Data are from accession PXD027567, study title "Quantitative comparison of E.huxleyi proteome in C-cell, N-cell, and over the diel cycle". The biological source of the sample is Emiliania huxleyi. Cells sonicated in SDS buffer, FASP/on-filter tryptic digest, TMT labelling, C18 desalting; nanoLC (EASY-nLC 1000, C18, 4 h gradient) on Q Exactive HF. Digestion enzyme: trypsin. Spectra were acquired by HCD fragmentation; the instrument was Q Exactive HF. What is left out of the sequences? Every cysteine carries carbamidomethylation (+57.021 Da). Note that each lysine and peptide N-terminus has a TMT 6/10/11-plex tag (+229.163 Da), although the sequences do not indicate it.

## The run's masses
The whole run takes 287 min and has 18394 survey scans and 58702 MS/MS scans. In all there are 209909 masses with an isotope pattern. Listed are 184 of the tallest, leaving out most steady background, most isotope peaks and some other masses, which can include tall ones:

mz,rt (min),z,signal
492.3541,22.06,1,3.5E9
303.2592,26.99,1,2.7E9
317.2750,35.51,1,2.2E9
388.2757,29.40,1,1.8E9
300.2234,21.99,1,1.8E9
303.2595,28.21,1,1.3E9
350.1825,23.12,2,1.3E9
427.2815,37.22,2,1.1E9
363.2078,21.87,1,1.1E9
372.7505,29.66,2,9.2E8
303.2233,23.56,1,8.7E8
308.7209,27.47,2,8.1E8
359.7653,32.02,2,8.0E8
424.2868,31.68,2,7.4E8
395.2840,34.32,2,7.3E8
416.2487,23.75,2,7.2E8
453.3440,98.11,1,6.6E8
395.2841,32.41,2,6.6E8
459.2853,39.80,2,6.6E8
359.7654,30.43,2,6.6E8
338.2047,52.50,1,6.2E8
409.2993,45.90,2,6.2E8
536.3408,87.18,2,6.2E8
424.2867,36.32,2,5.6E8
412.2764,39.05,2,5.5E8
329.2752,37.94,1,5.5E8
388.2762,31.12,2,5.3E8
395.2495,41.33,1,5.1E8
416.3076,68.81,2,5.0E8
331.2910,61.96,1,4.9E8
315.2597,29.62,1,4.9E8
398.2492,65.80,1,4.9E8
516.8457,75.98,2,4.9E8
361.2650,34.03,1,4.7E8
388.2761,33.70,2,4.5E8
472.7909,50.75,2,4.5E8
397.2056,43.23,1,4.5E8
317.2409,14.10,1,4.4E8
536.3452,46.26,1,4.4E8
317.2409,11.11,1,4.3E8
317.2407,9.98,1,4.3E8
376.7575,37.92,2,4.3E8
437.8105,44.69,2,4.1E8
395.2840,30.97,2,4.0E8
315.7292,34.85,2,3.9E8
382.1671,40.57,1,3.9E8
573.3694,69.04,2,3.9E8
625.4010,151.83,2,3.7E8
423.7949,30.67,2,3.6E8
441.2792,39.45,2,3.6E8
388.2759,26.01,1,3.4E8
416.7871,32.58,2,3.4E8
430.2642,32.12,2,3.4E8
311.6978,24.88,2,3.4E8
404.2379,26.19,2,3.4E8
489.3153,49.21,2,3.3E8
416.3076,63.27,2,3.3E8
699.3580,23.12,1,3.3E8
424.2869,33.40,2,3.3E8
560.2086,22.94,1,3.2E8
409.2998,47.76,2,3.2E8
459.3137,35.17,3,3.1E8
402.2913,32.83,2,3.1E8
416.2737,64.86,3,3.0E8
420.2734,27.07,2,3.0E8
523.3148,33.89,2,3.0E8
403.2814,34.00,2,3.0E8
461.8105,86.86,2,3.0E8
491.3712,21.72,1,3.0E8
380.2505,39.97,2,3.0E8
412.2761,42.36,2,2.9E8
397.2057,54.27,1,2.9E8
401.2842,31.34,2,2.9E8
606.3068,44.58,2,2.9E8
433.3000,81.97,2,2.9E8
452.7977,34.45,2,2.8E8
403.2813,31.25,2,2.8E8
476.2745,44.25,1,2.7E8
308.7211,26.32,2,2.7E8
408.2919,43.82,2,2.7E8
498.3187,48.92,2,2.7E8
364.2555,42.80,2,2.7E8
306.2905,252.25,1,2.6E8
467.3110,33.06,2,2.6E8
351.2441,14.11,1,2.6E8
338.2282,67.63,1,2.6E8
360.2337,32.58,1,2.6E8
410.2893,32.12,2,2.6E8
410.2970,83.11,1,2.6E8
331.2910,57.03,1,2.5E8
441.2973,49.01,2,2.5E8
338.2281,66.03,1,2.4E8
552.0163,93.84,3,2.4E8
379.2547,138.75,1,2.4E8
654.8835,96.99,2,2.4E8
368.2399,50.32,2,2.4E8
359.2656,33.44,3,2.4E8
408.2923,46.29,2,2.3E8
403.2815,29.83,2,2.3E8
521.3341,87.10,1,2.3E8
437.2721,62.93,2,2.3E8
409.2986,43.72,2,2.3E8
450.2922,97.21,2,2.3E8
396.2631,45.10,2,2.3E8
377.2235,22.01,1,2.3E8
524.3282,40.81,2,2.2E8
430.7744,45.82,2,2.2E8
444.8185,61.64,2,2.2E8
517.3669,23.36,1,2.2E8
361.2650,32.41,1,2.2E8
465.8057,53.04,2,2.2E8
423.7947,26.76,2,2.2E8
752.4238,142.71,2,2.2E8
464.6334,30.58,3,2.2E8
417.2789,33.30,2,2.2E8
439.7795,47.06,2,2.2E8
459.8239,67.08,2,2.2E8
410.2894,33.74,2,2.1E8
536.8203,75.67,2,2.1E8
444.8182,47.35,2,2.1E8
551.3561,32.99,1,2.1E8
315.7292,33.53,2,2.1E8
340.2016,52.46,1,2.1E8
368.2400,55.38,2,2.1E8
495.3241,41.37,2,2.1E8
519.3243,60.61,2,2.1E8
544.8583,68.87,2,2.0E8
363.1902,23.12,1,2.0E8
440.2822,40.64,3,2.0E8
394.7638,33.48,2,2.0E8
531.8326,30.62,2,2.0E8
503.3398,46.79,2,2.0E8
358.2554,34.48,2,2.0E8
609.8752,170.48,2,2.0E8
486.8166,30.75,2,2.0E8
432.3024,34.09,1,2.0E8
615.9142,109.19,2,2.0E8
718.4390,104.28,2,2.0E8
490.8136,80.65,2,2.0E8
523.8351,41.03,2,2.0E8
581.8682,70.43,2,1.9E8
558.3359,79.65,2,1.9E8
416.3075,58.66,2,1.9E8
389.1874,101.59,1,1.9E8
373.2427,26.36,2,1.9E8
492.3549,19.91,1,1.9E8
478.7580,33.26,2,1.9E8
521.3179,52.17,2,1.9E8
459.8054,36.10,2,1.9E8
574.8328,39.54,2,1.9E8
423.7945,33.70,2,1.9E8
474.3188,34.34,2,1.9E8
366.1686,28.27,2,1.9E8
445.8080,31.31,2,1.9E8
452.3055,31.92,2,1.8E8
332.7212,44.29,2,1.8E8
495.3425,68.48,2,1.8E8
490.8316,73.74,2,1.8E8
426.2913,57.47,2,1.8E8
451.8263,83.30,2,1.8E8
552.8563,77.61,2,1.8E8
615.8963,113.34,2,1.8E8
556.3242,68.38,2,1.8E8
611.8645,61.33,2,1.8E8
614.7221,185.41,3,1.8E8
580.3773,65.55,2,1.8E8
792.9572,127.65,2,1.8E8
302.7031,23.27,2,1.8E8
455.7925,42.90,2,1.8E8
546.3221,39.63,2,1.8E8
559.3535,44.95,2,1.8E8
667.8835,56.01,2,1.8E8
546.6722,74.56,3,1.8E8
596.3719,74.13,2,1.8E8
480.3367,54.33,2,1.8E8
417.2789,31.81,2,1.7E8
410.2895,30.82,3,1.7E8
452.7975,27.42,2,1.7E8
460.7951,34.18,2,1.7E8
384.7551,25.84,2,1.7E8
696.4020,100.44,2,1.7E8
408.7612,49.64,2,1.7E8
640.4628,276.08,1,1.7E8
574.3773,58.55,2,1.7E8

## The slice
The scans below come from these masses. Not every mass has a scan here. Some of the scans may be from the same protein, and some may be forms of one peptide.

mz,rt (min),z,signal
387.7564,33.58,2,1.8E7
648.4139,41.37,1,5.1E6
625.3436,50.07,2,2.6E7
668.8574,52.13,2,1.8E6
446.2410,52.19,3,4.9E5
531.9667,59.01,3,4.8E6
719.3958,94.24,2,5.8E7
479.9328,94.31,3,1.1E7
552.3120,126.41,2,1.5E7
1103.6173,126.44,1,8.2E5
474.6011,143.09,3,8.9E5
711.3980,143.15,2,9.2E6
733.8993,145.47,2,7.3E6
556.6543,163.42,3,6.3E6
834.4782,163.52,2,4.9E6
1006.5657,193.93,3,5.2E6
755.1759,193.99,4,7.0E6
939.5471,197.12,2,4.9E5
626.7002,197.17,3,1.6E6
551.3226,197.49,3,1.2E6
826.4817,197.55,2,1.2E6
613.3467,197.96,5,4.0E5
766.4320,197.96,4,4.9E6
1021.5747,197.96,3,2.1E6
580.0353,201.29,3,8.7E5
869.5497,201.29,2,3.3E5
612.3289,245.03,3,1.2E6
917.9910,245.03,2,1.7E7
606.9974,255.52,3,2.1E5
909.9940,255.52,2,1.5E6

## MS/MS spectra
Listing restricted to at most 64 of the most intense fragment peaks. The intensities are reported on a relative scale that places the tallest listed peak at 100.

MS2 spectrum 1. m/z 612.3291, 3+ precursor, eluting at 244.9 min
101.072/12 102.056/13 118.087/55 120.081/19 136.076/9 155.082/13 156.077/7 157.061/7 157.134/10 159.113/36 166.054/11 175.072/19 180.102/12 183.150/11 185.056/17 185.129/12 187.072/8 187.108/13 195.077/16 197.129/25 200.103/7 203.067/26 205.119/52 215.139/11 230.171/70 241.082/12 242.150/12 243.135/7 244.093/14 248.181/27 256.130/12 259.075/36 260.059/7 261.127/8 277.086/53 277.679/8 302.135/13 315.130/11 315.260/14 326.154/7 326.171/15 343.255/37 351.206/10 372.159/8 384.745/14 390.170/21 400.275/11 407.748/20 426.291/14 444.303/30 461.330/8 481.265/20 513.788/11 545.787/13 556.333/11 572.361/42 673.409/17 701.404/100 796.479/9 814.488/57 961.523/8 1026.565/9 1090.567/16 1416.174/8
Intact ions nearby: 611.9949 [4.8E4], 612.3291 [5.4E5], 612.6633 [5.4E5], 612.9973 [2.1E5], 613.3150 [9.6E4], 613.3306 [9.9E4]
Peak labels:
- y1 +V, 118.087
- y2 +S, 205.119
- b1 +I, 343.255
- b2 +T, 444.303
- b3 +Q, 572.361
- b4 +E, 701.404
- b5 +L, 814.488
- b6 +M[Oxidation], 961.523
- b7 +E, 1090.567
- y2-H2O, 187.108
- y3-H2O, 302.135
- b2-H2O, 426.291
- b5-H2O, 796.479
- b7-CH4SO, 1026.565
- a1, 315.260
- a4, 673.409
- internal-AGA, 200.103
- internal-IAG, 242.150
- internal-GAD, 244.093
- internal-AGAD, 315.130
- internal-ELM[Oxidation]-H2O, 372.159
- internal-ELM[Oxidation], 390.170
- immonium Q, 101.072
- immonium E, 102.056
- cleaved tag, 230.171
Best hit: ITQELM[Oxidation]EIIAGADSV
ID confidence: 0.99
From: F-ATPase gamma subunit (ATPase, R1DKU4)

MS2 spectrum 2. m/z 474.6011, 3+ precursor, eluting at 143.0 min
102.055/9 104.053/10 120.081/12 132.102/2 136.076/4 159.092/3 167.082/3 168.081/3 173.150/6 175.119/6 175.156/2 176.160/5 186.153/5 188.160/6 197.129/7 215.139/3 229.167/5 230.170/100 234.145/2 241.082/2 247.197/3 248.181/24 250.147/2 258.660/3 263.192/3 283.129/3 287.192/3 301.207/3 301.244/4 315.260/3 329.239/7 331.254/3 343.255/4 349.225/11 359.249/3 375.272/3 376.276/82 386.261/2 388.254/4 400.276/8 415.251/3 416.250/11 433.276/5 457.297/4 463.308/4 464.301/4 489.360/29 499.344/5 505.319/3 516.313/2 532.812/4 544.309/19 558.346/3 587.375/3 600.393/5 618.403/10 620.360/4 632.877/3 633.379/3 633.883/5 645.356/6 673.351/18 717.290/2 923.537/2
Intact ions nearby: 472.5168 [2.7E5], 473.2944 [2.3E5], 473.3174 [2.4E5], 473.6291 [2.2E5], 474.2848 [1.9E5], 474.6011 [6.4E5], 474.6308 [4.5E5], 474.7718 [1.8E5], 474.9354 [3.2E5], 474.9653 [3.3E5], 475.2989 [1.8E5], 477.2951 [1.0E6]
Peak labels:
- y1 +K, 376.276
- y2 +I, 489.360
- y3 +E, 618.403
- b1 +W, 416.250
- b2 +Q, 544.309
- b3 +E, 673.351
- y1-NH3, 359.249
- y3-H2O, 600.393
- a1, 388.254
- a2, 516.313
- a3, 645.356
- immonium E, 102.055
- immonium M, 104.053
- immonium W, 159.092
- cleaved tag, 230.170
Best hit: WQEMEIK
ID confidence: 0.99
From: Light harvesting protein (Lhcf27, R1EGM0)

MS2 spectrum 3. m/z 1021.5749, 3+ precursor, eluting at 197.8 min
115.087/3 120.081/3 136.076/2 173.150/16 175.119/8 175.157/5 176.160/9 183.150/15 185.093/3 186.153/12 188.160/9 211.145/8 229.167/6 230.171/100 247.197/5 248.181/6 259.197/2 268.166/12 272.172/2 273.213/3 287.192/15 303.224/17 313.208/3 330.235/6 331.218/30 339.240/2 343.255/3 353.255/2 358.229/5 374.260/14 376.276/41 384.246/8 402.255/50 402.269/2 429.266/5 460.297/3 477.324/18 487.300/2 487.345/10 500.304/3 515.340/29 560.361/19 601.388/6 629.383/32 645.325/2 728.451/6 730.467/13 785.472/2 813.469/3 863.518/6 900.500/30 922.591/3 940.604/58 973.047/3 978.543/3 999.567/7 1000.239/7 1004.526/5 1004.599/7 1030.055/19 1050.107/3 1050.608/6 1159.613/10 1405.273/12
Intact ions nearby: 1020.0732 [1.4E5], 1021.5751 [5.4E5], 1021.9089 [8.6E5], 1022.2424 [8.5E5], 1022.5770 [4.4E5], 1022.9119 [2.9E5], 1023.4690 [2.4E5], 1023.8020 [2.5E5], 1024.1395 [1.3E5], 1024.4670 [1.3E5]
Peak labels:
- y1 +K, 376.276
- y2 +T, 477.324
- y7, 1004.599
- b1 +T, 331.218
- b2 +A, 402.255
- b3 +I, 515.340
- b4 +N, 629.383
- b5 +V, 728.451
- b6 +G, 785.472
- b7 +D, 900.500
- b8 +V, 999.567
- b18++, 1030.055
- y2-NH3, 460.297
- y3-CH4SO, 560.361
- y5-CH4SO, 730.467
- y7-CH4SO, 940.604
- y20-NH3++, 1159.613
- b2-H2O, 384.246
- a1, 303.224
- a2, 374.260
- a3, 487.345
- a4, 601.388
- prec-CH4SO+++, 1000.239
- internal-PL-CO, 183.150
- internal-PL, 211.145
- internal-PLG, 268.166
- internal-PLGVYD, 645.325
- immonium Y, 136.076
- cleaved tag, 230.171
Best hit: TAINVGDVGTTRPLGVYDPLGLM[Oxidation]TK
ID confidence: 0.85
Next best: another sequence or form (0.15)
From: a variant or close relative of Light harvesting protein (Lhcf27, R1EGM0)

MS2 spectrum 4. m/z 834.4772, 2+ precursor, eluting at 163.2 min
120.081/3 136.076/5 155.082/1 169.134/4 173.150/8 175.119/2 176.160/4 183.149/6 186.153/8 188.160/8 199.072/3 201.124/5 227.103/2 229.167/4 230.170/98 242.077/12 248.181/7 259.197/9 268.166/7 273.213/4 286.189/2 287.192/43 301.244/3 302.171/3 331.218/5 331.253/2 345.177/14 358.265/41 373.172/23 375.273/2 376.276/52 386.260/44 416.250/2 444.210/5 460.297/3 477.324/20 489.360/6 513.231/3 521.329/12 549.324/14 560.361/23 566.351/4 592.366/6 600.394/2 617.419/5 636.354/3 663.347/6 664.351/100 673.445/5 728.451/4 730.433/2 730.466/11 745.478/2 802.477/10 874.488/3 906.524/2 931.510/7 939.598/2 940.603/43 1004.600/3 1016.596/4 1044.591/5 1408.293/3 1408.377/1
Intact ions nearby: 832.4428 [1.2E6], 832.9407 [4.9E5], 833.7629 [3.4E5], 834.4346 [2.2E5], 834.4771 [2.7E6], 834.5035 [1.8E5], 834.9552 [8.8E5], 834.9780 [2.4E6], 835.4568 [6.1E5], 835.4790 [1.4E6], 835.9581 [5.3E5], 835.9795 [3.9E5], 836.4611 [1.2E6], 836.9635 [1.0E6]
Against scan 3, the neutral mass is about 1394.76 Da lighter. Recurring here: scan 3's y1, y2 and y7.
Peak labels:
- y1 +K, 376.276
- y2 +T, 477.324
- y7, 1004.600
- b1 +G, 287.192
- b2 +V, 386.260
- b3 +Y, 549.324
- b4 +D, 664.351
- b6 +PL, 874.488
- b7 +G, 931.510
- b8 +L, 1044.591
- y2-NH3, 460.297
- y3-CH4SO, 560.361
- y4-CH4SO, 673.445
- y5-CH4SO, 730.466
- y7-CH4SO, 940.603
- a1, 259.197
- a2, 358.265
- a3, 521.329
- a4, 636.354
- a8, 1016.596
- prec-CH4SO++, 802.477
- internal-PLG, 268.166
- immonium Y, 136.076
- cleaved tag, 230.170
Best hit: GVYDPLGLM[Oxidation]TK
ID confidence: 0.99
From: a variant or close relative of Light harvesting protein (Lhcf27, R1EGM0)

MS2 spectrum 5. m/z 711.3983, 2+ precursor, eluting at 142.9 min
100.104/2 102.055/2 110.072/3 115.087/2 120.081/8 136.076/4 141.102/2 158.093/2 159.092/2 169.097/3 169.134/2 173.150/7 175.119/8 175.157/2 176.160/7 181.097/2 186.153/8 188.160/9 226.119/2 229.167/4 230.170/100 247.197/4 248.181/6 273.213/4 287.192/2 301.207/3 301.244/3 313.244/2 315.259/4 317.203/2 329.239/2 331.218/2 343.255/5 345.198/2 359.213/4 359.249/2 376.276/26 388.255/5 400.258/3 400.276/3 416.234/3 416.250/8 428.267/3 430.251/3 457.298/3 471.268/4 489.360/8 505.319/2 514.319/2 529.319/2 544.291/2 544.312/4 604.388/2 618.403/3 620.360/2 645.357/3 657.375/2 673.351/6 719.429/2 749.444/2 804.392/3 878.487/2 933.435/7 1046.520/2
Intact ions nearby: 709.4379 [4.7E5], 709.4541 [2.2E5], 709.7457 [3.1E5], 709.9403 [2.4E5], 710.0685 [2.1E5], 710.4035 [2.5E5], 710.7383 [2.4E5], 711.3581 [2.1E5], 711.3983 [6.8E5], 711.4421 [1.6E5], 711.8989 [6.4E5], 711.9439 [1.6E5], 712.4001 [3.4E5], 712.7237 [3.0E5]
The same neutral mass as scan 2, at another charge and at about the same time. Shared peaks include scan 2's b1, b2, b3, y1, y2 and y3.
Peak labels:
- y1 +K, 376.276
- y2 +I, 489.360
- y3 +E, 618.403
- y4 +M, 749.444
- y5 +E, 878.487
- b1 +W, 416.250
- b2 +Q, 544.312
- b3 +E, 673.351
- b4 +M, 804.392
- b5 +E, 933.435
- b6 +I, 1046.520
- y1-NH3, 359.249
- a1, 388.255
- a3, 645.357
- immonium E, 102.055
- immonium W, 159.092
- cleaved tag, 230.170
Best hit: WQEMEIK
ID confidence: 0.99
From: Light harvesting protein (Lhcf27, R1EGM0)

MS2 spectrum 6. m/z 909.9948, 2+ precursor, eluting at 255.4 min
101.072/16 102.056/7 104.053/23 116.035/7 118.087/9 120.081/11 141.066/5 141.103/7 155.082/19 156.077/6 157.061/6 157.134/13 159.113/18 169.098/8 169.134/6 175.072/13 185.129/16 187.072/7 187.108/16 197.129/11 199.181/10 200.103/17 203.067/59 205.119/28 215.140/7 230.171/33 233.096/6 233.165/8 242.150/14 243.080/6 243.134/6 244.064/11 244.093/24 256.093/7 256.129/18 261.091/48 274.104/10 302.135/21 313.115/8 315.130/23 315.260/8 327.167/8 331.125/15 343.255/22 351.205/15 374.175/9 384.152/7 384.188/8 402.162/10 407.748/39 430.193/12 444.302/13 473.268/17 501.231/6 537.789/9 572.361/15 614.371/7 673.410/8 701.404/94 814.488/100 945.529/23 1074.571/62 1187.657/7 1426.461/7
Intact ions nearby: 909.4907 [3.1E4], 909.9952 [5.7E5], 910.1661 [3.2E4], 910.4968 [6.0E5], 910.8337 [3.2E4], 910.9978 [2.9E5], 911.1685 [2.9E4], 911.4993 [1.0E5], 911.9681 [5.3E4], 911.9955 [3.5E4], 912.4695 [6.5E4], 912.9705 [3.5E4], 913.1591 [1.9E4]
Relative to scan 1, the neutral mass is about 15.99 Da lighter. The peaks in common include scan 1's b1, b2, b3, b4, b5, y1 and y2. Shifted by that mass: that scan's b6 to 945.529, b7 to 1074.571.
Peak labels:
- y1 +V, 118.087
- y2 +S, 205.119
- b1 +I, 343.255
- b2 +T, 444.302
- b3 +Q, 572.361
- b4 +E, 701.404
- b5 +L, 814.488
- b6 +M, 945.529
- b7 +E, 1074.571
- b8 +I, 1187.657
- y2-H2O, 187.108
- y3-H2O, 302.135
- y5-H2O, 430.193
- y6-H2O, 501.231
- a1, 315.260
- a4, 673.410
- internal-IA-CO, 157.134
- internal-DS-CO, 175.072
- internal-IA, 185.129
- internal-AD, 187.072
- internal-AGA, 200.103
- internal-DS, 203.067
- internal-EL-CO, 215.140
- internal-ME-CO, 233.096
- internal-IAG, 242.150
- internal-ME-H2O, 243.080
- internal-EL, 243.134
- internal-GAD, 244.093
- internal-ADS-H2O, 256.093
- internal-ME, 261.091
- internal-ADS, 274.104
- internal-AGAD, 315.130
- internal-GADS, 331.125
- internal-ELM, 374.175
- immonium Q, 101.072
- immonium E, 102.056
- immonium M, 104.053
- cleaved tag, 230.171
Best hit: ITQELMEIIAGADSV
ID confidence: 0.99
From: F-ATPase gamma subunit (ATPase, R1DKU4)

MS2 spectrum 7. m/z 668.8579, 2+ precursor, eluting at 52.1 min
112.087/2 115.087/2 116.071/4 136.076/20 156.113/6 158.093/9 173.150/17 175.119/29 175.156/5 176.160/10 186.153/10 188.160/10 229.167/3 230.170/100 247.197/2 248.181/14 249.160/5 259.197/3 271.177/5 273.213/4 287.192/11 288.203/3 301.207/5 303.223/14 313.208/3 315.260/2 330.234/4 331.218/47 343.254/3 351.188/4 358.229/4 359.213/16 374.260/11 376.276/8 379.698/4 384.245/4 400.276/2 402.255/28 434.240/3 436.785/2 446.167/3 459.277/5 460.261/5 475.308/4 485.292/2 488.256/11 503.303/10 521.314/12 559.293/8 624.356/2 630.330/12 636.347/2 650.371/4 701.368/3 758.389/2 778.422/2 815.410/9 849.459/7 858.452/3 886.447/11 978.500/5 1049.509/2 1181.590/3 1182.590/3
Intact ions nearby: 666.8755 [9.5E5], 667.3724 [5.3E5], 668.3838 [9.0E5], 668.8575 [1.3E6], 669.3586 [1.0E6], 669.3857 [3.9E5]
Peak labels:
- y1 +R, 175.119
- y2 +L, 288.203
- y6, 636.347
- y8 +AA, 778.422
- y9 +A, 849.459
- y10 +E, 978.500
- b1 +E, 359.213
- b2 +E, 488.256
- b3 +A, 559.293
- b4 +A, 630.330
- b5 +A, 701.368
- b6 +G, 758.389
- b7 +G, 815.410
- b8 +A, 886.447
- b9 +Y, 1049.509
- y1-NH3, 158.093
- y2-NH3, 271.177
- y3-NH3, 434.240
- a1, 331.218
- a2, 460.261
- a8, 858.452
- immonium R-NH3, 112.087
- immonium Y, 136.076
- cleaved tag, 230.170
Best hit: EEAAAGGAYLR
ID confidence: 0.99
From: NAD-dependent epimerase/dehydratase domain-containing protein (EMIHUDRAFT_102700, R1C5P1)

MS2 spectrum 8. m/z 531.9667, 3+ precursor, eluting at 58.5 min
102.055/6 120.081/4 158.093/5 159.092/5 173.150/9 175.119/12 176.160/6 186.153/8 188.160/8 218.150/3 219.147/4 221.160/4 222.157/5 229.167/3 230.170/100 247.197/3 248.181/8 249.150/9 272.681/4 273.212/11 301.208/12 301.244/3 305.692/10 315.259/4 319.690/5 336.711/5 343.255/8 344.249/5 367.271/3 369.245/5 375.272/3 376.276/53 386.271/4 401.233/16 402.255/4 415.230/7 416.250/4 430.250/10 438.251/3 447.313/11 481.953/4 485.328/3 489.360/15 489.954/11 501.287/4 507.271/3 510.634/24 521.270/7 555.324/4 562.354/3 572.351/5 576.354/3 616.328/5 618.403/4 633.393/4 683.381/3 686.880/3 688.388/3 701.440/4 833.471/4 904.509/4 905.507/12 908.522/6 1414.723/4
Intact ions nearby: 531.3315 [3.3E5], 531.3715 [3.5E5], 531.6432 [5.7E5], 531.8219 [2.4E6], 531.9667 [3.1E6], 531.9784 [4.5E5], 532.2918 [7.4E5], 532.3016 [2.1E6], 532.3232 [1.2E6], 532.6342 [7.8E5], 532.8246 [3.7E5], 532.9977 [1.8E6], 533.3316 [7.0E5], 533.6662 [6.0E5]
Compared with scan 5, the neutral mass is about 172.10 Da heavier. Recurring here: that scan's y1, y2 and y3.
Peak labels:
- y1 +K, 376.276
- y2 +I, 489.360
- y3 +E, 618.403
- b1 +R, 386.271
- b2 +W, 572.351
- b4++ +QE, 415.230
- y4-CH4SO, 701.440
- b2-NH3, 555.324
- b3-NH3, 683.381
- prec-CH4SO+++, 510.634
- immonium E, 102.055
- immonium W, 159.092
- cleaved tag, 230.170
Best hit: RWQEM[Oxidation]EIK
ID confidence: 0.99
From: Light harvesting protein (Lhcf27, R1EGM0)

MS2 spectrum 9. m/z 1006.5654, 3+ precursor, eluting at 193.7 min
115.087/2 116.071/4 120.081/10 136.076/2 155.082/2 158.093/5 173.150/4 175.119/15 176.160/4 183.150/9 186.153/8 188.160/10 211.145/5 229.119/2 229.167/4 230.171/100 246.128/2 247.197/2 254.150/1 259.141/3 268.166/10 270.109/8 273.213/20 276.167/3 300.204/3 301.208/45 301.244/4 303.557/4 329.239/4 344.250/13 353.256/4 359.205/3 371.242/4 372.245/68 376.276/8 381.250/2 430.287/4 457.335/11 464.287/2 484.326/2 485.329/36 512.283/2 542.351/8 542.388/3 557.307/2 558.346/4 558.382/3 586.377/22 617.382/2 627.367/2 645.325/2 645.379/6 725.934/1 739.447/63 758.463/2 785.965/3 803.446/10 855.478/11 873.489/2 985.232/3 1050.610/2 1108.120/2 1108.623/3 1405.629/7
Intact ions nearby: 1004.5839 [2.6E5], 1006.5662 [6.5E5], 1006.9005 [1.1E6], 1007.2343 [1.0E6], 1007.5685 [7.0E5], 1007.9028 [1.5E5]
Peak labels:
- y1 +R, 175.119
- y2 +T, 276.167
- y7, 803.446
- b1 +A, 301.208
- b2 +A, 372.245
- b3 +I, 485.329
- b4 +T, 586.377
- b7 +PGD, 855.478
- b12++, 785.965
- b17++, 1050.610
- b18++ +D, 1108.120
- y1-NH3, 158.093
- y2-NH3, 259.141
- y3-CH4SO, 359.205
- y7-CH4SO, 739.447
- a1, 273.213
- a2, 344.250
- a3, 457.335
- a4, 558.382
- prec-CH4SO+++, 985.232
- internal-PG, 155.082
- internal-PL-CO, 183.150
- internal-PL, 211.145
- internal-PLG, 268.166
- internal-PGD, 270.109
- internal-PLGL, 381.250
- internal-GTTK, 617.382
- internal-PLGVYD, 645.325
- immonium Y, 136.076
- cleaved tag, 230.171
- b18++ 13C, 1108.623
Best hit: AAITPGDVGTTKPLGVYDPLGLM[Oxidation]TR
ID confidence: 0.85
Next best: AAITPGDVGTTKPLGVYDP[Oxidation]LGLMTR (0.05)
From: Light harvesting protein (Lhcf27, R1EGM0)

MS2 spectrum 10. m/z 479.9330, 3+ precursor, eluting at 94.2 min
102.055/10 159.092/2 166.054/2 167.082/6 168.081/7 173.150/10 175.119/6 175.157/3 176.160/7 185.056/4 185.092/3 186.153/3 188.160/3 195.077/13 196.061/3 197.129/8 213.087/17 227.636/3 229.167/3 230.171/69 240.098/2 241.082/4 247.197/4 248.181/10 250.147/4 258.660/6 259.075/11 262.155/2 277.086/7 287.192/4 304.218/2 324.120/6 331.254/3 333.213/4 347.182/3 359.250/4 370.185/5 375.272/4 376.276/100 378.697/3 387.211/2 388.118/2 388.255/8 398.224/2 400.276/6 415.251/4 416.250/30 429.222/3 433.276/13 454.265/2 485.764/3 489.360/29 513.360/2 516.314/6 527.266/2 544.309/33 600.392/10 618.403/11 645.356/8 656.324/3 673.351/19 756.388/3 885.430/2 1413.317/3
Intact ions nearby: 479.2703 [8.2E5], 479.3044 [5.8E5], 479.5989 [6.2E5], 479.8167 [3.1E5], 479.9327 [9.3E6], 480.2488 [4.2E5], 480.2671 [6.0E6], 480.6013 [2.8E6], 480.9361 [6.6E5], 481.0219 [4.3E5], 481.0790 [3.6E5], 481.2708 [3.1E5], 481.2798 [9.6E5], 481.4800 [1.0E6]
Against scan 5, this peptide measures about 16.00 Da heavier. Shared peaks include that scan's b1, b2, b3, y1, y2 and y3.
Peak labels:
- y1 +K, 376.276
- y2 +I, 489.360
- y3 +E, 618.403
- b1 +W, 416.250
- b2 +Q, 544.309
- b3 +E, 673.351
- y1-NH3, 359.250
- y3-H2O, 600.392
- b3-NH3, 656.324
- b4-CH4SO, 756.388
- b5-CH4SO, 885.430
- a1, 388.255
- a2, 516.314
- a3, 645.356
- internal-EM[Oxidation]-H2O, 259.075
- internal-EM[Oxidation], 277.086
- immonium E, 102.055
- immonium W, 159.092
- cleaved tag, 230.171
Best hit: WQEM[Oxidation]EIK
ID confidence: 0.99
From: Light harvesting protein (Lhcf27, R1EGM0)

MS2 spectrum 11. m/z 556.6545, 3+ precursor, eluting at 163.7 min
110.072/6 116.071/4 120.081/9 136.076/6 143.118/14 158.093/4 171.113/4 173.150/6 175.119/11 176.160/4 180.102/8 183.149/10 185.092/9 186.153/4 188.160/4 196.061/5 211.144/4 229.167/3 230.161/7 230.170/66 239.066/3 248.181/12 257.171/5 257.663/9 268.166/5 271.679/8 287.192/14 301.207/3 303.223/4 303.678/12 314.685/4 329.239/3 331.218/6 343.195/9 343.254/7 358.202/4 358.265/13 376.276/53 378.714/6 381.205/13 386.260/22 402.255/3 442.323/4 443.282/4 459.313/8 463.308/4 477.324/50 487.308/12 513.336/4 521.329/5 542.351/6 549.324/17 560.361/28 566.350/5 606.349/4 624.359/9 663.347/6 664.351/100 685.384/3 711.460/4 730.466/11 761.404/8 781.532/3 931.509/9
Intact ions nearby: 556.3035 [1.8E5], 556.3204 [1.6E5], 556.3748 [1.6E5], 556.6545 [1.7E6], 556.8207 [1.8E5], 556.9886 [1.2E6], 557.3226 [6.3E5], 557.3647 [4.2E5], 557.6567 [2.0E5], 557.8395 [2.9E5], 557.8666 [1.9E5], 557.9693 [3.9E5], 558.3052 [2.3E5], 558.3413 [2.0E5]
Same neutral mass as scan 4, in a different charge state. The peaks in common include that scan's b1, b2, b3, b4, b7, y1 and y2.
Peak labels:
- y1 +K, 376.276
- y2 +T, 477.324
- y3 +M[Oxidation], 624.359
- b1 +G, 287.192
- b2 +V, 386.260
- b3 +Y, 549.324
- b4 +D, 664.351
- b5 +P, 761.404
- b7 +LG, 931.509
- y2-H2O, 459.313
- y2-H2O++, 230.161
- y3-CH4SO, 560.361
- y3-H2O, 606.349
- y3-H2O++, 303.678
- y5-CH4SO, 730.466
- a2, 358.265
- a3, 521.329
- internal-LG-CO, 143.118
- internal-LG, 171.113
- internal-PL-CO, 183.149
- internal-PL, 211.144
- internal-PLG, 268.166
- immonium Y, 136.076
- cleaved tag, 230.170
Best hit: GVYDPLGLM[Oxidation]TK
ID confidence: 0.99
From: a variant or close relative of Light harvesting protein (Lhcf27, R1EGM0)

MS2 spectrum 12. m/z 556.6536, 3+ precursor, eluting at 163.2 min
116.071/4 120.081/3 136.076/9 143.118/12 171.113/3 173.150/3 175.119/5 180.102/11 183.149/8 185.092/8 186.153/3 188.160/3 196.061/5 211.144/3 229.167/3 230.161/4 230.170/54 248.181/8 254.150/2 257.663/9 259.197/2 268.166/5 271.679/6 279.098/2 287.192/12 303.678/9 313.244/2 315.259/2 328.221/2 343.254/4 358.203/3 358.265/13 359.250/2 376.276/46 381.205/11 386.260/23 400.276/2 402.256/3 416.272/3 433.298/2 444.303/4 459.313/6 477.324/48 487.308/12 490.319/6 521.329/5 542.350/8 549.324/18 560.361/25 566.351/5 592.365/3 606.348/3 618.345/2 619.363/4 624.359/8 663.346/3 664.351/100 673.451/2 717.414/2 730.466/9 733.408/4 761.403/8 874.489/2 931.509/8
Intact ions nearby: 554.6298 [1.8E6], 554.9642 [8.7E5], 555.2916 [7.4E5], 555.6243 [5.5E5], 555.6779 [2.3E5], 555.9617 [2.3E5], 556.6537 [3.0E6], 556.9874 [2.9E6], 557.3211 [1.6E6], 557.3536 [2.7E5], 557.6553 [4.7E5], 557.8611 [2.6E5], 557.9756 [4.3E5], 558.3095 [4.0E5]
The same neutral mass as scan 4, at another charge and at about the same time. Recurring here: scan 4's b1, b2, b3, b4, b6, b7, y1 and y2.
Peak labels:
- y1 +K, 376.276
- y2 +T, 477.324
- y3 +M[Oxidation], 624.359
- b1 +G, 287.192
- b2 +V, 386.260
- b3 +Y, 549.324
- b4 +D, 664.351
- b5 +P, 761.403
- b6 +L, 874.489
- b7 +G, 931.509
- y1-NH3, 359.250
- y2-H2O, 459.313
- y2-H2O++, 230.161
- y3-CH4SO, 560.361
- y3-H2O, 606.348
- y3-H2O++, 303.678
- y5-CH4SO, 730.466
- a1, 259.197
- a2, 358.265
- a3, 521.329
- a5, 733.408
- internal-LG-CO, 143.118
- internal-LG, 171.113
- internal-PL-CO, 183.149
- internal-PL, 211.144
- internal-PLG, 268.166
- internal-YD, 279.098
- immonium Y, 136.076
- cleaved tag, 230.170
Best hit: GVYDPLGLM[Oxidation]TK
ID confidence: 0.99
From: a variant or close relative of Light harvesting protein (Lhcf27, R1EGM0)

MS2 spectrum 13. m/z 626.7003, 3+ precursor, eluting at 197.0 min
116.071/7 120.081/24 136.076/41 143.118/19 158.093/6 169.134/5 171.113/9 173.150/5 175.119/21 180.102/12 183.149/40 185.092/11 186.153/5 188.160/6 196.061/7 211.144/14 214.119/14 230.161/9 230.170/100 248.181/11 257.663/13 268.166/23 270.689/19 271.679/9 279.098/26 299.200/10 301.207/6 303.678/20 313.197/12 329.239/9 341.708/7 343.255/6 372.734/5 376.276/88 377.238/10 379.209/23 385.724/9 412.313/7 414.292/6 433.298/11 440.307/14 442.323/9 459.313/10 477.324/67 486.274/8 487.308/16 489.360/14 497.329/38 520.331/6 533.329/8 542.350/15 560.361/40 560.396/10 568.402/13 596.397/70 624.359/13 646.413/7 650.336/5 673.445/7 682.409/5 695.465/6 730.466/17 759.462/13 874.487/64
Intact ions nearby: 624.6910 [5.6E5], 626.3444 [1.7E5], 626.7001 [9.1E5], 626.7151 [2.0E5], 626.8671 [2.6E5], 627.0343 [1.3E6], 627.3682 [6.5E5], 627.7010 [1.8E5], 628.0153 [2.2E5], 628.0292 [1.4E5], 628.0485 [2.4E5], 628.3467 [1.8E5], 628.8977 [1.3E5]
Relative to scan 11, this peptide measures about 210.14 Da heavier. Shared peaks include that scan's y1, y2 and y3. Moved by the same mass: scan 11's b1 to 497.329 (b3 here), b2 to 596.397 (b4 here), b3 to 759.462 (b5 here), b4 to 874.487 (b6 here).
Peak labels:
- y1 +K, 376.276
- y2 +T, 477.324
- y3 +M[Oxidation], 624.359
- b2 +PL, 440.307
- b3 +G, 497.329
- b4 +V, 596.397
- b5 +Y, 759.462
- b6 +D, 874.487
- y2-H2O, 459.313
- y2-H2O++, 230.161
- y3-CH4SO, 560.361
- y3-H2O++, 303.678
- y4-CH4SO, 673.445
- y5-CH4SO, 730.466
- a2, 412.313
- a4, 568.402
- internal-PLG, 268.166
- immonium Y, 136.076
- cleaved tag, 230.170
Best hit: PLGVYDPLGLM[Oxidation]TK
ID confidence: 0.99
From: a variant or close relative of Light harvesting protein (Lhcf27, R1EGM0)

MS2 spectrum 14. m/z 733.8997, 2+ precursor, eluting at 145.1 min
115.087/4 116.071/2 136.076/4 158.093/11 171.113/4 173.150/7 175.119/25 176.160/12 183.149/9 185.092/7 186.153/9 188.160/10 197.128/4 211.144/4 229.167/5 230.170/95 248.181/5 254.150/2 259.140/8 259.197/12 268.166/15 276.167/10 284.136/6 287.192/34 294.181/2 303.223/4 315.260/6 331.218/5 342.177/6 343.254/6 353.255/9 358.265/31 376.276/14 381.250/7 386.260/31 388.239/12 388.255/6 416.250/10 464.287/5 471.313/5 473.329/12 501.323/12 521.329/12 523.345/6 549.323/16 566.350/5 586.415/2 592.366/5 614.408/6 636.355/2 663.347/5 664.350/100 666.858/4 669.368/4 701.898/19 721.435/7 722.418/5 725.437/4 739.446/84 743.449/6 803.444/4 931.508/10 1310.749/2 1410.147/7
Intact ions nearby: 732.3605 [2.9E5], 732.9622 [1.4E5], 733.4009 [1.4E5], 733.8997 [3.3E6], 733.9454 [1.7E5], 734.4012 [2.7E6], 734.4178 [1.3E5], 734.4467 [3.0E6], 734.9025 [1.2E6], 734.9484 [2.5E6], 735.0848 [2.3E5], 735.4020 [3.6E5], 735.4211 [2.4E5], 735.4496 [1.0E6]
Relative to scan 9, this peptide measures about 1550.89 Da lighter. The peaks in common include that scan's y1, y2 and y7.
Peak labels:
- y1 +R, 175.119
- y2 +T, 276.167
- y7, 803.444
- b1 +G, 287.192
- b2 +V, 386.260
- b3 +Y, 549.323
- b4 +D, 664.350
- b7 +PLG, 931.508
- y1-NH3, 158.093
- y2-NH3, 259.140
- y7-CH4SO, 739.446
- a1, 259.197
- a2, 358.265
- a3, 521.329
- a4, 636.355
- prec-CH4SO++, 701.898
- internal-PLG, 268.166
- internal-PLGL, 381.250
- immonium Y, 136.076
- cleaved tag, 230.170
Best hit: GVYDPLGLM[Oxidation]TR
ID confidence: 0.99
From: Light harvesting protein (Lhcf27, R1EGM0)

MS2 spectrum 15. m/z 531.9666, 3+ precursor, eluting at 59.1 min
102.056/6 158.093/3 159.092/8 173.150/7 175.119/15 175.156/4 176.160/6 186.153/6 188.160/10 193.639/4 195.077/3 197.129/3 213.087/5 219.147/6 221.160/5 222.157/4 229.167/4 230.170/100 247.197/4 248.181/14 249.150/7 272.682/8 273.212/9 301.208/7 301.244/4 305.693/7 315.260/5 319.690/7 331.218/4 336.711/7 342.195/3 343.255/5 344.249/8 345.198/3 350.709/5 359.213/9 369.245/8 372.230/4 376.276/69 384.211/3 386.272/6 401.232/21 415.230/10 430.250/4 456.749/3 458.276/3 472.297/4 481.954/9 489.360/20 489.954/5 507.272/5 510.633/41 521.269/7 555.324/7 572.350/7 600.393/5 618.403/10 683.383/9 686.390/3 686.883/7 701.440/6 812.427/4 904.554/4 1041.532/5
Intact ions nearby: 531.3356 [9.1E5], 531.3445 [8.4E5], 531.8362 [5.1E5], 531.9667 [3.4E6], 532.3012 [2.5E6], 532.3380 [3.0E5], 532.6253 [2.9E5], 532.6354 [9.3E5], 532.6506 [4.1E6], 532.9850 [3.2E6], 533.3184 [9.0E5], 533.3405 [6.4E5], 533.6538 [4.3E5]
Same precursor as scan 8. Shared peaks include that scan's b1, b2, b4++, y1, y2 and y3.
Peak labels:
- y1 +K, 376.276
- y2 +I, 489.360
- y3 +E, 618.403
- b1 +R, 386.272
- b1++, 193.639
- b2 +W, 572.350
- b3++ +Q, 350.709
- b4++ +E, 415.230
- y3-H2O, 600.393
- y4-CH4SO, 701.440
- b2-NH3, 555.324
- b3-NH3, 683.383
- b3-NH3++, 342.195
- b4-NH3, 812.427
- b6-CH4SO, 1041.532
- prec-CH4SO+++, 510.633
- immonium E, 102.056
- immonium W, 159.092
- cleaved tag, 230.170
Best hit: RWQEM[Oxidation]EIK
ID confidence: 0.99
From: Light harvesting protein (Lhcf27, R1EGM0)

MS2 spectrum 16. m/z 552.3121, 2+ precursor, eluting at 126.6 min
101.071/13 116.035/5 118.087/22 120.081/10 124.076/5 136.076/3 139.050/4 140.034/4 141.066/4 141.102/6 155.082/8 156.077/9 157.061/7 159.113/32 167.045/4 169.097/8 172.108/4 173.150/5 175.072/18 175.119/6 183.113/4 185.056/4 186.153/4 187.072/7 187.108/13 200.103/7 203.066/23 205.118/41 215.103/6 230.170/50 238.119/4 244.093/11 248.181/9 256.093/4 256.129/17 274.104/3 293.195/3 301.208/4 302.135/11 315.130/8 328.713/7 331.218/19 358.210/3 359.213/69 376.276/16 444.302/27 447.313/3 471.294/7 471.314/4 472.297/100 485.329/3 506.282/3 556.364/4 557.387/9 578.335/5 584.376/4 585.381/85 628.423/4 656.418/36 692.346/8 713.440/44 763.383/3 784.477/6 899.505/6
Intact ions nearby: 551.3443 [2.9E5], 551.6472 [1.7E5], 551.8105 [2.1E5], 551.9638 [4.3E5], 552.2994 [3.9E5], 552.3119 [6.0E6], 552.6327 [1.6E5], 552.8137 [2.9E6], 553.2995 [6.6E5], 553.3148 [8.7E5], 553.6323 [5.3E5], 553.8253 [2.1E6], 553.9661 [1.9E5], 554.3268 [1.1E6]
Relative to scan 6, the neutral mass is about 715.37 Da lighter. Shared peaks include scan 6's y1 and y2. Shifted by that mass: that scan's b7 to 359.213 (b1 here), b8 to 472.297 (b2 here).
Peak labels:
- y1 +V, 118.087
- y2 +S, 205.118
- b1 +E, 359.213
- b2 +I, 472.297
- b3 +I, 585.381
- b4 +A, 656.418
- b5 +G, 713.440
- b6 +A, 784.477
- b7 +D, 899.505
- y2-H2O, 187.108
- y3-H2O, 302.135
- a1, 331.218
- a2, 444.302
- a3, 557.387
- a4, 628.423
- internal-DS-CO, 175.072
- internal-DS-H2O, 185.056
- internal-AD, 187.072
- internal-AGA, 200.103
- internal-DS, 203.066
- internal-GAD, 244.093
- internal-ADS-H2O, 256.093
- internal-ADS, 274.104
- internal-AGAD, 315.130
- cleaved tag, 230.170
Best hit: EIIAGADSV
ID confidence: 0.99
From: F-ATPase gamma subunit (ATPase, R1DKU4)

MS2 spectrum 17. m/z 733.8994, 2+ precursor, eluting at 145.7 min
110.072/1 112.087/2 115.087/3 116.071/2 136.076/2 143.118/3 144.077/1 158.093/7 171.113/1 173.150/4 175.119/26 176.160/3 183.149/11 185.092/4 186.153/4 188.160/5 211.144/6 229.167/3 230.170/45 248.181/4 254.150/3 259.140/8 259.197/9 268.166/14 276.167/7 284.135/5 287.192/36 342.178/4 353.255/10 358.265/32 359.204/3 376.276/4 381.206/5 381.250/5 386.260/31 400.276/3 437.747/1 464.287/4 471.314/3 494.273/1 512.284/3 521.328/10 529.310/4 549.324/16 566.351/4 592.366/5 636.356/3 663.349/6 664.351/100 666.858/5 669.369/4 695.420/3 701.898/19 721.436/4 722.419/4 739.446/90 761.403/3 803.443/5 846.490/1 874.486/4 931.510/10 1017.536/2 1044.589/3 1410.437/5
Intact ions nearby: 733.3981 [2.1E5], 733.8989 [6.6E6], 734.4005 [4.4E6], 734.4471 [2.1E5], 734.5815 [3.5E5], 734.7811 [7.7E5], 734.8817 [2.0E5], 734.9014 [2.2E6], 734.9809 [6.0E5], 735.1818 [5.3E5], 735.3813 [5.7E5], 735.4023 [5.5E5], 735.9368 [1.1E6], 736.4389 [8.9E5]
Same precursor as scan 14. The peaks in common include scan 14's b1, b2, b3, b4, b7, y1, y2 and y7.
Peak labels:
- y1 +R, 175.119
- y2 +T, 276.167
- y7, 803.443
- b1 +G, 287.192
- b2 +V, 386.260
- b3 +Y, 549.324
- b4 +D, 664.351
- b5 +P, 761.403
- b6 +L, 874.486
- b7 +G, 931.510
- b8 +L, 1044.589
- y1-NH3, 158.093
- y2-NH3, 259.140
- y3-CH4SO, 359.204
- y5-CH4SO, 529.310
- y7-CH4SO, 739.446
- y9-CH4SO, 1017.536
- a1, 259.197
- a2, 358.265
- a3, 521.328
- a4, 636.356
- a6, 846.490
- prec-CH4SO++, 701.898
- internal-LG-CO, 143.118
- internal-LG, 171.113
- internal-PL-CO, 183.149
- internal-PL, 211.144
- internal-PLG, 268.166
- internal-PLGL, 381.250
- immonium R-NH3, 112.087
- immonium Y, 136.076
- cleaved tag, 230.170
Best hit: GVYDPLGLM[Oxidation]TR
ID confidence: 0.99
From: Light harvesting protein (Lhcf27, R1EGM0)

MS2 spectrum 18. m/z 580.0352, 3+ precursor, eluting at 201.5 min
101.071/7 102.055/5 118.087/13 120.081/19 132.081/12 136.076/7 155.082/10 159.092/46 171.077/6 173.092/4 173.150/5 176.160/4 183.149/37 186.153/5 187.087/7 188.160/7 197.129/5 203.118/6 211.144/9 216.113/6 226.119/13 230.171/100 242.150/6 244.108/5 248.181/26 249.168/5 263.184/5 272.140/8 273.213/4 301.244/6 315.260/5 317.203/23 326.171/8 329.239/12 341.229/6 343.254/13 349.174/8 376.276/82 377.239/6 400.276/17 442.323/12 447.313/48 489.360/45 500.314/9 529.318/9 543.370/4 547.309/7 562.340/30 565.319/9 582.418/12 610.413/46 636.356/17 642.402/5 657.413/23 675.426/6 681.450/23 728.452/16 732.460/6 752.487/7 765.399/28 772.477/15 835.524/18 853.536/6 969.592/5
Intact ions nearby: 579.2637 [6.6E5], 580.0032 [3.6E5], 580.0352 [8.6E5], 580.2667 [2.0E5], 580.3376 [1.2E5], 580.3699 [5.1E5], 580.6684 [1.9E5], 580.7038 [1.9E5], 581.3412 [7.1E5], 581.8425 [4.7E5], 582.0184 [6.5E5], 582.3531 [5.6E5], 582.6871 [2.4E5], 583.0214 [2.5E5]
Peak labels:
- y1 +K, 376.276
- y2 +A, 447.313
- y3 +D, 562.340
- y4 +L, 675.426
- y5 +P, 772.477
- b1 +L, 343.254
- b2 +G, 400.276
- b4 +PL, 610.413
- b5 +A, 681.450
- b6 +A, 752.487
- b7 +T, 853.536
- y4-H2O, 657.413
- b7-H2O, 835.524
- a1, 315.260
- a4, 582.418
- internal-PLD, 326.171
- cleaved tag, 230.171
Best hit: LGPLAATIPLDAK
ID confidence: 0.99
From: Delta 12 fatty acid desaturase (FADS2, R1CW69)

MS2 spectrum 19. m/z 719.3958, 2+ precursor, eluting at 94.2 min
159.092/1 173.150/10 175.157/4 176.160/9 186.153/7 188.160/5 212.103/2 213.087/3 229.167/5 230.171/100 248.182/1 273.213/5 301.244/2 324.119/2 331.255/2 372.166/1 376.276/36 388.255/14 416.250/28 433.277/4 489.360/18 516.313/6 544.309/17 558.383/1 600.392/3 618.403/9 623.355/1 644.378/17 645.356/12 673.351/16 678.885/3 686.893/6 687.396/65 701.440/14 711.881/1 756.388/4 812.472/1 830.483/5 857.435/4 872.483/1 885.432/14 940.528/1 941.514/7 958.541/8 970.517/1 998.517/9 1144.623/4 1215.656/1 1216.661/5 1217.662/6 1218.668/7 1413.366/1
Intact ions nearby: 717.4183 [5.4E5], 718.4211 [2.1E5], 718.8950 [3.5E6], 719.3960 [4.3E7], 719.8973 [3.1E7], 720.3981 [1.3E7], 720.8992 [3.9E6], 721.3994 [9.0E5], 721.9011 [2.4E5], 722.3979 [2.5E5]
The same neutral mass as scan 10, in a different charge state and at about the same time. Shared peaks include that scan's b1, b2, b3, y1, y2 and y3.
Peak labels:
- y1 +K, 376.276
- y2 +I, 489.360
- y3 +E, 618.403
- b1 +W, 416.250
- b2 +Q, 544.309
- b3 +E, 673.351
- y3-H2O, 600.392
- y4-CH4SO, 701.440
- y5-CH4SO, 830.483
- y6-CH4SO, 958.541
- b4-CH4SO, 756.388
- b5-CH4SO, 885.432
- b6-CH4SO, 998.517
- a1, 388.255
- a2, 516.313
- a3, 645.356
- prec-CH4SO++, 687.396
- immonium W, 159.092
- cleaved tag, 230.171
Best hit: WQEM[Oxidation]EIK
ID confidence: 0.99
From: Light harvesting protein (Lhcf27, R1EGM0)

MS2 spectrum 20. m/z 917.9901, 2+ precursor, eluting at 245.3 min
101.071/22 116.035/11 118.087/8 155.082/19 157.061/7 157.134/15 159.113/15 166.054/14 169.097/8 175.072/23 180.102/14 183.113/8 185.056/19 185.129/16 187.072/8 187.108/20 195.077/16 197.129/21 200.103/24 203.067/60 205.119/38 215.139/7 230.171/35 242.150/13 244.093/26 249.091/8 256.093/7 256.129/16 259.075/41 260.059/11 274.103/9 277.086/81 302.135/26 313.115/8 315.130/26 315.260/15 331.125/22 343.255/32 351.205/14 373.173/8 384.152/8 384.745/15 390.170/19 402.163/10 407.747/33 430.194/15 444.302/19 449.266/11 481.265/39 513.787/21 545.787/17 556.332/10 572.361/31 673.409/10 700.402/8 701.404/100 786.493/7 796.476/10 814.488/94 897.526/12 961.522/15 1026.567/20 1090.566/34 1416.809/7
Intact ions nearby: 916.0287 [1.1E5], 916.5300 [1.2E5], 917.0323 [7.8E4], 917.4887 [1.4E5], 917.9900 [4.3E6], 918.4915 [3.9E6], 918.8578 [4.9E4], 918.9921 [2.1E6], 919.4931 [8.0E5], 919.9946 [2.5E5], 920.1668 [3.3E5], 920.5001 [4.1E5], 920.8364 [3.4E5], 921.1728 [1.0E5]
The same neutral mass as scan 1, in a different charge state and at about the same time. Recurring here: scan 1's b2, b3, b4, b5, b6, b7, y1 and y2.
Peak labels:
- y1 +V, 118.087
- y2 +S, 205.119
- b1 +I, 343.255
- b2 +T, 444.302
- b3 +Q, 572.361
- b4 +E, 701.404
- b5 +L, 814.488
- b6 +M[Oxidation], 961.522
- b7 +E, 1090.566
- y2-H2O, 187.108
- y3-H2O, 302.135
- y4-H2O, 373.173
- y5-H2O, 430.194
- b5-H2O, 796.476
- b6-CH4SO, 897.526
- b7-CH4SO, 1026.567
- a1, 315.260
- a4, 673.409
- a5, 786.493
- internal-AGA, 200.103
- internal-IAG, 242.150
- internal-GAD, 244.093
- internal-ADS-H2O, 256.093
- internal-ADS, 274.103
- internal-AGAD, 315.130
- internal-GADS, 331.125
- internal-ELM[Oxidation], 390.170
- immonium Q, 101.071
- cleaved tag, 230.171
Best hit: ITQELM[Oxidation]EIIAGADSV
ID confidence: 0.99
From: F-ATPase gamma subunit (ATPase, R1DKU4)

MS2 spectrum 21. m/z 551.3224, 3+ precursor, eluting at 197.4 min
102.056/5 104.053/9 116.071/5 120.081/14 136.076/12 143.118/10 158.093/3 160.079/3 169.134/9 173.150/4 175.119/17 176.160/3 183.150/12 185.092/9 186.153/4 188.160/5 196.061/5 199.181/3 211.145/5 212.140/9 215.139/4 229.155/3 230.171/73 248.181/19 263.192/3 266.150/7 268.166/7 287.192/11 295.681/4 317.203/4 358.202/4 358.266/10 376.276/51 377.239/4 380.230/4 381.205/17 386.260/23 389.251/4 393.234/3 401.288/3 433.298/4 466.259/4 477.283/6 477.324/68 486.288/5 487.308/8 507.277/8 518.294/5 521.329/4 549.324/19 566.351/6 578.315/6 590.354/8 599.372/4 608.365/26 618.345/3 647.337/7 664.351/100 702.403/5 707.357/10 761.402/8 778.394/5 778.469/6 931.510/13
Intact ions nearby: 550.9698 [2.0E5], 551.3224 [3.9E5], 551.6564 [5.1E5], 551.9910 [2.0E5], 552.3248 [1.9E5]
Against scan 12, the neutral mass is about 15.99 Da lighter. The peaks in common include that scan's b1, b2, b3, b4, b5, b7, y1 and y2. Shifted by that mass: scan 12's y3 to 608.365.
Peak labels:
- y1 +K, 376.276
- y2 +T, 477.324
- y3 +M, 608.365
- y5 +GL, 778.469
- b1 +G, 287.192
- b2 +V, 386.260
- b3 +Y, 549.324
- b4 +D, 664.351
- b5 +P, 761.402
- b7 +LG, 931.510
- y3-H2O, 590.354
- y3-H2O++, 295.681
- a2, 358.266
- a3, 521.329
- internal-PL-CO, 183.150
- internal-PL, 211.145
- internal-PLG, 268.166
- immonium M, 104.053
- immonium Y, 136.076
- cleaved tag, 230.171
Best hit: GVYDPLGLMTK
ID confidence: 0.99
From: a variant or close relative of Light harvesting protein (Lhcf27, R1EGM0)

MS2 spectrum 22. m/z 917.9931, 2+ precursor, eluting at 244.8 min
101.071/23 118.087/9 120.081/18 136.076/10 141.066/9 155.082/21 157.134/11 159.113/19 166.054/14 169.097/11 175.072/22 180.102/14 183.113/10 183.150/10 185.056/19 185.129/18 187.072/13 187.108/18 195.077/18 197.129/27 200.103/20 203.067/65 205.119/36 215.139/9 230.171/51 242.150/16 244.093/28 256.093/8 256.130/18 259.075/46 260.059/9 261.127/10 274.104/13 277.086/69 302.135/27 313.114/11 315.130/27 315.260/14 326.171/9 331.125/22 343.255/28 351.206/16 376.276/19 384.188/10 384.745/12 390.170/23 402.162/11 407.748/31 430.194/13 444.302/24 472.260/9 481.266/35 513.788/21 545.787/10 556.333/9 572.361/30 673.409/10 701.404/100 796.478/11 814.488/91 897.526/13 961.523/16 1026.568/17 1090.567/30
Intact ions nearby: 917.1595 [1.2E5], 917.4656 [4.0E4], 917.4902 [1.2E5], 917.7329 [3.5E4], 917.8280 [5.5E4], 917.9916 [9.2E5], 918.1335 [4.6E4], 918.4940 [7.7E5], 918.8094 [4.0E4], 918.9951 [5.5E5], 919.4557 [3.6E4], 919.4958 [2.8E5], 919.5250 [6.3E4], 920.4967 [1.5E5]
Same precursor as scan 20. Recurring here: scan 20's b2, b3, b4, b5, b6, b7, y1 and y2.
Peak labels:
- y1 +V, 118.087
- y2 +S, 205.119
- b1 +I, 343.255
- b2 +T, 444.302
- b3 +Q, 572.361
- b4 +E, 701.404
- b5 +L, 814.488
- b6 +M[Oxidation], 961.523
- b7 +E, 1090.567
- y2-H2O, 187.108
- y3-H2O, 302.135
- y5-H2O, 430.194
- b5-H2O, 796.478
- b6-CH4SO, 897.526
- b7-CH4SO, 1026.568
- a1, 315.260
- a4, 673.409
- internal-AGA, 200.103
- internal-IAG, 242.150
- internal-GAD, 244.093
- internal-ADS-H2O, 256.093
- internal-ADS, 274.104
- internal-AGAD, 315.130
- internal-GADS, 331.125
- internal-ELM[Oxidation], 390.170
- immonium Q, 101.071
- cleaved tag, 230.171
Best hit: ITQELM[Oxidation]EIIAGADSV
ID confidence: 0.99
From: F-ATPase gamma subunit (ATPase, R1DKU4)

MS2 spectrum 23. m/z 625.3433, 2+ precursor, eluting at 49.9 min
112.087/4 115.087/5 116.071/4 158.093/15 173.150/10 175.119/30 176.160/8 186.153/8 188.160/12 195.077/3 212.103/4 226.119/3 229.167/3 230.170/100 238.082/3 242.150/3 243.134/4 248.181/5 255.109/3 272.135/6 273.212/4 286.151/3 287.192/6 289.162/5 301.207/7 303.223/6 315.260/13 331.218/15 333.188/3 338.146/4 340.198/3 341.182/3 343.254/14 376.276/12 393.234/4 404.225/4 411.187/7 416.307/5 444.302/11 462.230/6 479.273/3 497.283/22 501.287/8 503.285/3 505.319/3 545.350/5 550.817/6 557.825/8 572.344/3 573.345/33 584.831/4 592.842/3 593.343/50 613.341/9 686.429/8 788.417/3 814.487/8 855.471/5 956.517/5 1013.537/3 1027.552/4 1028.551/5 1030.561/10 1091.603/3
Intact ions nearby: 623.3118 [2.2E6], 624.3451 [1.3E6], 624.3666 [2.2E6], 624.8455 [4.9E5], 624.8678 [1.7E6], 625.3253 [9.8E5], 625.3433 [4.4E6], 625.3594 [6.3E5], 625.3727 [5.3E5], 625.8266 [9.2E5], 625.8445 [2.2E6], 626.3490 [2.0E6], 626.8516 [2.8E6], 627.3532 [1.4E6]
Peak labels:
- y1 +R, 175.119
- y2 +N, 289.162
- b1 +T, 331.218
- b2 +L, 444.302
- b3 +E, 573.345
- b4 +L, 686.429
- b5 +Q, 814.487
- y1-NH3, 158.093
- y2-NH3, 272.135
- y5-CH4SO, 613.341
- y7-CH4SO, 855.471
- a1, 303.223
- a2, 416.307
- a3, 545.350
- prec-CH4SO++, 593.343
- immonium R-NH3, 112.087
- cleaved tag, 230.170
Best hit: TLELQM[Oxidation]NR
ID confidence: 0.90
From: F-ATPase gamma subunit (ATPase, R1DKU4)

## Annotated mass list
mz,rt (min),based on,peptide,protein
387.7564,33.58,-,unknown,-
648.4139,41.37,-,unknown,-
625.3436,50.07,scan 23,TLELQM[Oxidation]NR,ATPase
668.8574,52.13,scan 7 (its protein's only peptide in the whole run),EEAAAGGAYLR,NAD-dependent epimerase/dehydratase domain-containing protein (R1C5P1) (rests on one peptide)
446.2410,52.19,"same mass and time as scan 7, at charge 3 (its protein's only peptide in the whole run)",EEAAAGGAYLR,NAD-dependent epimerase/dehydratase domain-containing protein (R1C5P1) (rests on one peptide)
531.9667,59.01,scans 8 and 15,RWQEM[Oxidation]EIK,Lhcf27
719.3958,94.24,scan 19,WQEM[Oxidation]EIK,Lhcf27
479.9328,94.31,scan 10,WQEM[Oxidation]EIK,Lhcf27
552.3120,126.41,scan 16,EIIAGADSV,ATPase
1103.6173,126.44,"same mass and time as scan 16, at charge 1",EIIAGADSV,ATPase
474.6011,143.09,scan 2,WQEMEIK,Lhcf27
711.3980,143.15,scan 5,WQEMEIK,Lhcf27
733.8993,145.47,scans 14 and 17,GVYDPLGLM[Oxidation]TR,Lhcf27
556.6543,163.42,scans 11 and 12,GVYDPLGLM[Oxidation]TK,a variant or close relative of Lhcf27
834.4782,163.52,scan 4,GVYDPLGLM[Oxidation]TK,a variant or close relative of Lhcf27
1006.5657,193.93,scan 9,AAITPGDVGTTKPLGVYDPLGLM[Oxidation]TR (site uncertain),Lhcf27
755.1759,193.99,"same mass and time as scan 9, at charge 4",AAITPGDVGTTKPLGVYDPLGLM[Oxidation]TR (site uncertain),Lhcf27
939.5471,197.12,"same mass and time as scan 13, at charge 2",PLGVYDPLGLM[Oxidation]TK,a variant or close relative of Lhcf27
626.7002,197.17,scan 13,PLGVYDPLGLM[Oxidation]TK,a variant or close relative of Lhcf27
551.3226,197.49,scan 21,GVYDPLGLMTK,a variant or close relative of Lhcf27
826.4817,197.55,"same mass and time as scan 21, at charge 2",GVYDPLGLMTK,a variant or close relative of Lhcf27
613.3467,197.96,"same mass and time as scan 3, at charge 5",TAINVGDVGTTRPLGVYDPLGLM[Oxidation]TK,a variant or close relative of Lhcf27
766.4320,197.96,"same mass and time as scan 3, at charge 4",TAINVGDVGTTRPLGVYDPLGLM[Oxidation]TK,a variant or close relative of Lhcf27
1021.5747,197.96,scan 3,TAINVGDVGTTRPLGVYDPLGLM[Oxidation]TK,a variant or close relative of Lhcf27
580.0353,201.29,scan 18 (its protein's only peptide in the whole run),LGPLAATIPLDAK,FADS2 (rests on one peptide)
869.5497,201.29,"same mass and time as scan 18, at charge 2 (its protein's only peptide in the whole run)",LGPLAATIPLDAK,FADS2 (rests on one peptide)
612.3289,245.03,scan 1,ITQELM[Oxidation]EIIAGADSV,ATPase
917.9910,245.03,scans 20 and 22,ITQELM[Oxidation]EIIAGADSV,ATPase
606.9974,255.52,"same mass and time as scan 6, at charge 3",ITQELMEIIAGADSV,ATPase
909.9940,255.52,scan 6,ITQELMEIIAGADSV,ATPase

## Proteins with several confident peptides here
- Scans 1, 6, 16, 20, 22 and 23: 3 peptides of F-ATPase gamma subunit (ATPase, R1DKU4). These scans cover residues 332-339 and 345-359 of its 359 residues.
- Scans 2, 3, 4, 5, 8, 9, 10, 11, 12, 13, 14, 15, 17, 19 and 21: 7 peptides of Light harvesting protein (Lhcf27, R1EGM0) or of its close relatives.